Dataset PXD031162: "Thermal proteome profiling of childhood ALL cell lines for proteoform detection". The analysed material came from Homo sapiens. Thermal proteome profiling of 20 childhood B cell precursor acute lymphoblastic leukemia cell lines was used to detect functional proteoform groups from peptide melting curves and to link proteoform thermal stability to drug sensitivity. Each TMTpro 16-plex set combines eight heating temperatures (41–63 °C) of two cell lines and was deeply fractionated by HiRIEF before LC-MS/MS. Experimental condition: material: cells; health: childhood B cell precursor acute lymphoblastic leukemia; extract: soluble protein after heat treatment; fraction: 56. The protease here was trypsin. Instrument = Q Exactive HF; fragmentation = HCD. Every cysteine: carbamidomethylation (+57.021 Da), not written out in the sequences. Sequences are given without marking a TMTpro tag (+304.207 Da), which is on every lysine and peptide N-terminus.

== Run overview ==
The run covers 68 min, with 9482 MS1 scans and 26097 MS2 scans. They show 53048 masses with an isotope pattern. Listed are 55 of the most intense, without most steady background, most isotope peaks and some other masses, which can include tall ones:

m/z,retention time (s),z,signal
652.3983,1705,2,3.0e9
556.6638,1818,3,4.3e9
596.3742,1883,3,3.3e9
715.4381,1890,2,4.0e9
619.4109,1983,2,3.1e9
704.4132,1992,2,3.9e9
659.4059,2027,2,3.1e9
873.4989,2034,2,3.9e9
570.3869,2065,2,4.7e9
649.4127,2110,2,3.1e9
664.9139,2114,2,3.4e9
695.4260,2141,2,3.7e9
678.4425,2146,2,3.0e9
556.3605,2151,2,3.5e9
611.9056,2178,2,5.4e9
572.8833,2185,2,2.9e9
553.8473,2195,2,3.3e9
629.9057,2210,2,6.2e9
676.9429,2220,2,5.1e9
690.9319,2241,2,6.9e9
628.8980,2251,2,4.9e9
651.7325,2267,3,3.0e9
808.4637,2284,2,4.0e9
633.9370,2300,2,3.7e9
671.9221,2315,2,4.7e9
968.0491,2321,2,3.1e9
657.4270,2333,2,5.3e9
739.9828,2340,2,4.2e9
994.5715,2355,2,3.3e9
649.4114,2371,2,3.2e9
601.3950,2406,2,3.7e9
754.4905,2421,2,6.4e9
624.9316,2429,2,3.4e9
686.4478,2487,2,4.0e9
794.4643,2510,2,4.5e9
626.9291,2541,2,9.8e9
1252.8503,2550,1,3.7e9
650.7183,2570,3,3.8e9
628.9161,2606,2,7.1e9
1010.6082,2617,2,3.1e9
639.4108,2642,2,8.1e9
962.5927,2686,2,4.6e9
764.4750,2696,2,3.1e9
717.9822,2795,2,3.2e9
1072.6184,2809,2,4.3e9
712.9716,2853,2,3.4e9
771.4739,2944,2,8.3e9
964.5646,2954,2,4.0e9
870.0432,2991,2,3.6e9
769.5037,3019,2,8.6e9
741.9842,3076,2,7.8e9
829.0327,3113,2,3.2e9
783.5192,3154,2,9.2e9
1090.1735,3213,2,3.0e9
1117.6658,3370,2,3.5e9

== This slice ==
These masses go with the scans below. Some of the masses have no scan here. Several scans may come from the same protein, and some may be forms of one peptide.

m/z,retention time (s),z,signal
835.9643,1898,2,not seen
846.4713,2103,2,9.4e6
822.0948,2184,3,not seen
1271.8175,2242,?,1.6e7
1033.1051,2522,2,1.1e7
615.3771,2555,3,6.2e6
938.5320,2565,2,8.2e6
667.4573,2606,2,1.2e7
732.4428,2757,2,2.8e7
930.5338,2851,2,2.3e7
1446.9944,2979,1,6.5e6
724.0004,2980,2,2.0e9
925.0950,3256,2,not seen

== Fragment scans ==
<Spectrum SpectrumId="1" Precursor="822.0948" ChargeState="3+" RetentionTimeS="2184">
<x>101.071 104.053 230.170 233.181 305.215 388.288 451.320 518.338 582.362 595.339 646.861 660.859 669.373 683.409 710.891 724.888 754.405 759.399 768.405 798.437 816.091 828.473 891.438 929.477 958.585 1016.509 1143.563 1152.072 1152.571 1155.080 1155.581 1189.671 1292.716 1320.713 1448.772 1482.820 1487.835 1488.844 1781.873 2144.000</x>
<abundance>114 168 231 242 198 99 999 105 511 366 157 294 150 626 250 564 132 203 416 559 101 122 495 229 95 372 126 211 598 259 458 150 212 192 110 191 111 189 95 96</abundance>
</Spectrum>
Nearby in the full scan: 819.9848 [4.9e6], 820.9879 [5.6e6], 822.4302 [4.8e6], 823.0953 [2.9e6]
Peptide call: GRPMVISSGMQSMDTMK [firm, 99%]
Interpreted peaks: 451.320 y1 | 683.409 y3 | 724.888 b11++ | 798.437 y4 | 582.362 y2 | 891.438 b14++ | 768.405 b12++ | 1016.509 y6 | 595.339 b9++ | 660.859 b10++ | 929.477 y5 | 1292.716 a10 | 759.399 b12-H2O++ | 305.215 intact tag | 1320.713 b10 | 104.053 immonium M | 1189.671 b9 | 828.473 b5-NH3 | 101.071 immonium Q | 1448.772 b11 | 518.338 b2 | 816.091 prec-H2O+++ | 958.585 b6 | 1781.873 b14

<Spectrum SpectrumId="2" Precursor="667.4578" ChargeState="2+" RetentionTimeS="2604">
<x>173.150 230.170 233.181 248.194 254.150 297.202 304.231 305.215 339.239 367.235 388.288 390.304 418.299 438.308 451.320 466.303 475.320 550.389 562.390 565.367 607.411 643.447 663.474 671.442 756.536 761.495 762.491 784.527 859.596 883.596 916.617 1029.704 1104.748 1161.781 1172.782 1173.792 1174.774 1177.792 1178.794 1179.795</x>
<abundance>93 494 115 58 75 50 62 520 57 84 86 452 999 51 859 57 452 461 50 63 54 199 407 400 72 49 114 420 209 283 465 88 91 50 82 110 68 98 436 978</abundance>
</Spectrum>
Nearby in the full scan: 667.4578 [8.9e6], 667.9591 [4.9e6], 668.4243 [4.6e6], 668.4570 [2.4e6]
Peptide call: LGPVLVK [firm, 98%]
Interpreted peaks: 418.299 b1 | 451.320 y1 | 305.215 intact tag | 916.617 y6 | 550.389 y2 | 475.320 b2 | 390.304 a1 | 784.527 b5 | 663.474 y3 | 671.442 b4 | 883.596 b6 | 859.596 y5 | 643.447 a4 | 367.235 internal GPVL | 254.150 internal GPV | 756.536 a5

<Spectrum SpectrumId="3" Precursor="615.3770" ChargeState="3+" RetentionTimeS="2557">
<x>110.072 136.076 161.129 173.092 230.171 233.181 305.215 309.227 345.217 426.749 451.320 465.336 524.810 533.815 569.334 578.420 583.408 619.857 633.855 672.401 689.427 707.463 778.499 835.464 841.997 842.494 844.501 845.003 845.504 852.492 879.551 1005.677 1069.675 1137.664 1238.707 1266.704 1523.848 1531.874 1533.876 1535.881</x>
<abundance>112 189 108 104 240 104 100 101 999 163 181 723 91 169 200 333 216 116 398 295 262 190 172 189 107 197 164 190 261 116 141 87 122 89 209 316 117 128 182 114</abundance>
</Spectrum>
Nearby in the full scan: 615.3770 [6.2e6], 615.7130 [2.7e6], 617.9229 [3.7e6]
Peptide call: unassigned

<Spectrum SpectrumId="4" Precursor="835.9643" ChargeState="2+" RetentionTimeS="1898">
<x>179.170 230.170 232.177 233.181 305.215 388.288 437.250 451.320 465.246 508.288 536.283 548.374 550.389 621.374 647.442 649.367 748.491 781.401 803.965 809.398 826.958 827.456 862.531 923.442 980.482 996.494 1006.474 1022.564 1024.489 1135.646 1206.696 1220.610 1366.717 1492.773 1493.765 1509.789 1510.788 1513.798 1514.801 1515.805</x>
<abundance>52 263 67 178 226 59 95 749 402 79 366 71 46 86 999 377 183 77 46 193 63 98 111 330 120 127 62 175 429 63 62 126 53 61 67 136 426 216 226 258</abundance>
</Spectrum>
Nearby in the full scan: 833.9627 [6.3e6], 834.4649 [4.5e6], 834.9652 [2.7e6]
Peptide call: CALCNTPVK [firm, 99%]
Interpreted peaks: 647.442 y3 | 451.320 y1 | 1024.489 b6 | 465.246 b1 | 649.367 b3 | 536.283 b2 | 923.442 b5 | 305.215 intact tag | 809.398 b4 | 748.491 y4 | 1022.564 y6 | 996.494 a6 | 1220.610 b8 | 862.531 y5 | 827.456 prec-NH3++ | 437.250 a1 | 621.374 a3 | 508.288 a2 | 781.401 a4 | 826.958 prec-H2O++ | 1135.646 y7 | 1206.696 y8 | 1006.474 b6-H2O | 550.389 y2

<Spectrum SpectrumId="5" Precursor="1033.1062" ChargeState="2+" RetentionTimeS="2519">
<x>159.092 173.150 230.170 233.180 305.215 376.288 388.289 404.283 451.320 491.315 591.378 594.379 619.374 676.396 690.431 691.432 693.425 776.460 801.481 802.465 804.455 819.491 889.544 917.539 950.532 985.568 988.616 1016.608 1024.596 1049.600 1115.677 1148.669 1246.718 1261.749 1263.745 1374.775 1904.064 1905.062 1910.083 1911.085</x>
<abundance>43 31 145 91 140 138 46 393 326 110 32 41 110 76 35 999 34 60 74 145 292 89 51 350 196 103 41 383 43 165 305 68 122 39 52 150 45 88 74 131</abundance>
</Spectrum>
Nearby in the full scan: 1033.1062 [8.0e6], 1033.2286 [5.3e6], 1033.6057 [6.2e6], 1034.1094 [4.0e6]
Peptide call: VSQGQLVVMQPE(me)K [good, 90%]
Interpreted peaks: 691.432 y3 | 404.283 b1 | 1016.608 b7 | 917.539 b6 | 451.320 y1 | 1115.677 b8 | 804.455 b5 | 950.532 y5 | 1049.600 y6 | 1374.775 b10 | 802.465 y4-NH3 | 305.215 intact tag | 376.288 a1 | 1246.718 b9 | 619.374 b3 | 491.315 b2 | 819.491 y4 | 676.396 b4 | 801.481 y4-H2O | 1148.669 y7 | 776.460 a5 | 889.544 a6 | 1024.596 prec-NH3++ | 594.379 y2 | 988.616 a7 | 1261.749 y8 | 591.378 a3

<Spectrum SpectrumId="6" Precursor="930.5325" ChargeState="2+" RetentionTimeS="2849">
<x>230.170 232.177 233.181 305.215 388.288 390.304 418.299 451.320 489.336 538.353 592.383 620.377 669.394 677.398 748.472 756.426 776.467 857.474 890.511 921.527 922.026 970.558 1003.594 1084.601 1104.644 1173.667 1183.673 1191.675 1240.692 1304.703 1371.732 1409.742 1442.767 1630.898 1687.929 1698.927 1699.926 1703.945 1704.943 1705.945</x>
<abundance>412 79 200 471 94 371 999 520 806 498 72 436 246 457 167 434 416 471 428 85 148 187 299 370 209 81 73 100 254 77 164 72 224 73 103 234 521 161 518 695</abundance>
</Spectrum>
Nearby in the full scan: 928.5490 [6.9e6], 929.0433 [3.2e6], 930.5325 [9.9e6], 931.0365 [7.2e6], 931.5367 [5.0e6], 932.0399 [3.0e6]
Peptide call: LAMGVNLTSMSK [firm, 99%]
Interpreted peaks: 418.299 b1 | 489.336 b2 | 451.320 y1 | 538.353 y2 | 857.474 y5 | 305.215 intact tag | 677.398 b4 | 620.377 b3 | 756.426 y4 | 890.511 b6 | 776.467 b5 | 390.304 a1 | 1084.601 y7 | 1003.594 b7 | 1240.692 y9 | 669.394 y3 | 1442.767 y11 | 1104.644 b8 | 970.558 y6 | 748.472 a5 | 1371.732 y10 | 922.026 prec-NH3++ | 1191.675 b9 | 921.527 prec-H2O++ | 1173.667 b9-H2O | 1304.703 b10-H2O | 1183.673 y8 | 592.383 a3 | 1409.742 b11

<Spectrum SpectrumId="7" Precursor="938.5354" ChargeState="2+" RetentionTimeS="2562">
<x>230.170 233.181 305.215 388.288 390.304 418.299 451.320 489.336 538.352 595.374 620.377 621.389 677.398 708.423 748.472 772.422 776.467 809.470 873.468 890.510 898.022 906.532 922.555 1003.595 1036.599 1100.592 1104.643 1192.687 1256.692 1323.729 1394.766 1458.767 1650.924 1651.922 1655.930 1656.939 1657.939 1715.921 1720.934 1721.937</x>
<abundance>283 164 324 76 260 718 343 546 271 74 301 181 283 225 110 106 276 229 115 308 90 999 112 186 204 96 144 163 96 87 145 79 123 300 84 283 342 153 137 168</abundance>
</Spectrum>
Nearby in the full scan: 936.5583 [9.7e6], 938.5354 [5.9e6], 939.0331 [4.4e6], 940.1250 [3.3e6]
Against scan 6, the neutral mass is about 16.01 Da heavier. Recurring here: that scan's b3, b4, b5, b6, b7, b8, y1 and y2. Shifted by that mass: scan 6's y4 to 772.422, y5 to 873.468, y7 to 1100.592, y9 to 1256.692, y11 to 1458.767.
Peptide call: LAMGVNLTSM(ox)SK [firm, 99%]
Interpreted peaks: 906.532 prec-CH4SO++ | 418.299 b1 | 489.336 b2 | 451.320 y1 | 305.215 intact tag | 890.510 b6 | 620.377 b3 | 677.398 b4 | 776.467 b5 | 538.352 y2 | 390.304 a1 | 809.470 y5-CH4SO | 708.423 y4-CH4SO | 1036.599 y7-CH4SO | 1003.595 b7 | 621.389 y3-CH4SO | 1192.687 y9-CH4SO | 1394.766 y11-CH4SO | 1104.643 b8 | 873.468 y5 | 922.555 y6-CH4SO | 748.472 a5 | 772.422 y4 | 1100.592 y7 | 1256.692 y9 | 1323.729 y10-CH4SO | 1458.767 y11

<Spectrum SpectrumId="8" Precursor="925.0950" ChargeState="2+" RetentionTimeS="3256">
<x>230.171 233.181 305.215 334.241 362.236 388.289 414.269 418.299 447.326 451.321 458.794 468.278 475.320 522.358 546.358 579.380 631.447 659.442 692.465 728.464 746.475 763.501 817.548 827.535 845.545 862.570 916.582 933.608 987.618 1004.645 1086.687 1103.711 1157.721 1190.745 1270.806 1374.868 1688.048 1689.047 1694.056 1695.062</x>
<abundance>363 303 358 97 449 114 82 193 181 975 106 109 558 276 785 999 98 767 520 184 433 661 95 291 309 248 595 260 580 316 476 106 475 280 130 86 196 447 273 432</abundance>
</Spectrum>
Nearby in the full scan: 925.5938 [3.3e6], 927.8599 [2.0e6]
Peptide call: GIAISVAAVALGAK [firm, 99%]
Interpreted peaks: 579.380 y3 | 451.321 y1 | 546.358 b3 | 659.442 b4 | 763.501 y5 | 916.582 b7 | 987.618 b8 | 475.320 b2 | 692.465 y4 | 1086.687 b9 | 1157.721 b10 | 362.236 b1 | 746.475 b5 | 305.215 intact tag | 1004.645 y8 | 845.545 b6 | 827.535 b6-H2O | 1190.745 y10 | 522.358 y2 | 933.608 y7 | 862.570 y6 | 728.464 b5-H2O | 447.326 a2 | 1270.806 b11 | 458.794 y7-NH3++ | 1103.711 y9 | 631.447 a4 | 334.241 a1 | 817.548 a6 | 1374.868 y12

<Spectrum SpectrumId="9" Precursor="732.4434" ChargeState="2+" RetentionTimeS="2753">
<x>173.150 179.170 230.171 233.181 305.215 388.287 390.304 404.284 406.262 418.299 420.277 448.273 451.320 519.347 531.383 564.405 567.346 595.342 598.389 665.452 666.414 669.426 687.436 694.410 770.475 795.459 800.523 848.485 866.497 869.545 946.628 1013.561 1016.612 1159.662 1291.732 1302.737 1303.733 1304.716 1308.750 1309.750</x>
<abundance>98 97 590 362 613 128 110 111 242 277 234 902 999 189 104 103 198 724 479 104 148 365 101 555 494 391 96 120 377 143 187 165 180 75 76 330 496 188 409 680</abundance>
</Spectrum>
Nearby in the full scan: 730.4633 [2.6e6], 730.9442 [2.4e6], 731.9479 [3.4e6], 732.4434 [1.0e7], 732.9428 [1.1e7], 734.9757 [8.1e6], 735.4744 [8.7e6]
Peptide call: E(me)FVTAFK [good, 90%]
Interpreted peaks: 451.320 y1 | 448.273 b1 | 595.342 b2 | 305.215 intact tag | 694.410 b3 | 770.475 y4 | 598.389 y2 | 795.459 b4 | 866.497 b5 | 669.426 y3 | 420.277 a1 | 567.346 a2 | 1016.612 y6 | 1013.561 b6 | 666.414 a3 | 869.545 y5 | 848.485 b5-H2O

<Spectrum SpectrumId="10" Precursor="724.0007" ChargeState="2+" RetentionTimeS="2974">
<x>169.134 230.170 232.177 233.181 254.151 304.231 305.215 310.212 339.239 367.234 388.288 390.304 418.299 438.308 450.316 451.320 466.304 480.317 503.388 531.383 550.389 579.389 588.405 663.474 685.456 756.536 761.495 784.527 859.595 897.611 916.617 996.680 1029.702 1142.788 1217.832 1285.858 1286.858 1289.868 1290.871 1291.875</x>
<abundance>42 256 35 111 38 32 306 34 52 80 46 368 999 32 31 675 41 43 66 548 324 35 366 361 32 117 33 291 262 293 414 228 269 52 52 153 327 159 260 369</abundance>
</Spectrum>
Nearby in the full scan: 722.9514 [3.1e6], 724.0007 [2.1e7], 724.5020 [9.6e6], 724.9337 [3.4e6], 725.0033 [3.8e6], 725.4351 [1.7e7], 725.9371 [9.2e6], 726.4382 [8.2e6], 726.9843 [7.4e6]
Compared with scan 2, the neutral mass is about 113.09 Da heavier. The peaks in common include scan 2's b1, y1, y2, y3, y5 and y6. Shifted by that mass: that scan's b2 to 588.405 (b3 here), b4 to 784.527 (b5 here), b5 to 897.611 (b6 here), b6 to 996.680 (b7 here).
Peptide call: LLGPVLVK [firm, 99%]
Interpreted peaks: 418.299 b1 | 451.320 y1 | 531.383 b2 | 916.617 y6 | 390.304 a1 | 588.405 b3 | 663.474 y3 | 550.389 y2 | 305.215 intact tag | 897.611 b6 | 784.527 b5 | 1029.702 y7 | 859.595 y5 | 996.680 b7 | 756.536 a5 | 367.234 internal LGPV | 503.388 a2 | 254.151 internal GPV | 310.212 internal PVL | 685.456 b4

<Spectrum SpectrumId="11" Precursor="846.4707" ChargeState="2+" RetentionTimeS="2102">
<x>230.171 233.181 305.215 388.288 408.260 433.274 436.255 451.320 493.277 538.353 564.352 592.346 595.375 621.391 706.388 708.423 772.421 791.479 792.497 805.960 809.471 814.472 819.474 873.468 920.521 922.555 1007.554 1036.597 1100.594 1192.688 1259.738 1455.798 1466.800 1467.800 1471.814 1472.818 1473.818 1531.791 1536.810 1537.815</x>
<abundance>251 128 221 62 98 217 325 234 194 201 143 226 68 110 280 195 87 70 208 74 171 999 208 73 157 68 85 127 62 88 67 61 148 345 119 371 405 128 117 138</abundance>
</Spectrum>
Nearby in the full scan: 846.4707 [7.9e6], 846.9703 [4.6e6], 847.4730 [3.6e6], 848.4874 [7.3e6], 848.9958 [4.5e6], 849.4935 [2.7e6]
Against scan 7, this peptide measures about 184.13 Da lighter. Shared peaks include that scan's y1, y2, y4, y5 and y7. Moved by the same mass: scan 7's b3 to 436.255 (b1 here), b4 to 493.277 (b2 here), b5 to 592.346 (b3 here), b6 to 706.388 (b4 here), b7 to 819.474 (b5 here).
Peptide call: MGVNLTSM(ox)SK [firm, 99%]
Interpreted peaks: 814.472 prec-CH4SO++ | 436.255 b1 | 706.388 b4 | 451.320 y1 | 592.346 b3 | 305.215 intact tag | 819.474 b5 | 538.353 y2 | 708.423 y4-CH4SO | 493.277 b2 | 809.471 y5-CH4SO | 920.521 b6 | 564.352 a3 | 1036.597 y7-CH4SO | 621.391 y3-CH4SO | 408.260 a1 | 1192.688 y9-CH4SO | 772.421 y4 | 1007.554 b7 | 873.468 y5 | 791.479 a5 | 922.555 y6-CH4SO | 1100.594 y7

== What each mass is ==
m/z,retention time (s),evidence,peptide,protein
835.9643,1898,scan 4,CALCNTPVK,ZNF830
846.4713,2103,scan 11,MGVNLTSM(ox)SK,PCNA
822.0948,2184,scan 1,GRPMVISSGMQSMDTMK,NANS
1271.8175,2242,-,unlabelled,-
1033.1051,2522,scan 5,VSQGQLVVMQPE(me)K,PDIA4
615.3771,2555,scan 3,unlabelled,-
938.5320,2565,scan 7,LAMGVNLTSM(ox)SK,PCNA
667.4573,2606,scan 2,LGPVLVK,PFDN6
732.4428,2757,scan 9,E(me)FVTAFK,PDIA4
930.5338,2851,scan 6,LAMGVNLTSMSK,PCNA
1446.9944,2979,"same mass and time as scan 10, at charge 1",LLGPVLVK,PFDN6
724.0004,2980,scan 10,LLGPVLVK,PFDN6
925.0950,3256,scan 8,GIAISVAAVALGAK,NANS

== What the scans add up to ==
- Scans 1 and 8: 2 peptides of N-acetylneuraminate-9-phosphate synthase (NANS, Q9NR45). These scans cover residues 150-166 and 220-233 of its 359 residues.
- Scans 2 and 10: 2 peptides of Prefoldin subunit 6 (PFDN6, O15212). These scans cover residues 59-66 of its 129 residues.
- Scans 5 and 9: 2 peptides of Protein disulfide-isomerase A4 (PDIA4, P13667). These scans cover residues 350-362 and 500-506 of its 645 residues.
- Scans 6, 7 and 11: 2 peptides of Proliferating cell nuclear antigen (PCNA, P12004). These scans cover residues 66-77 of its 261 residues.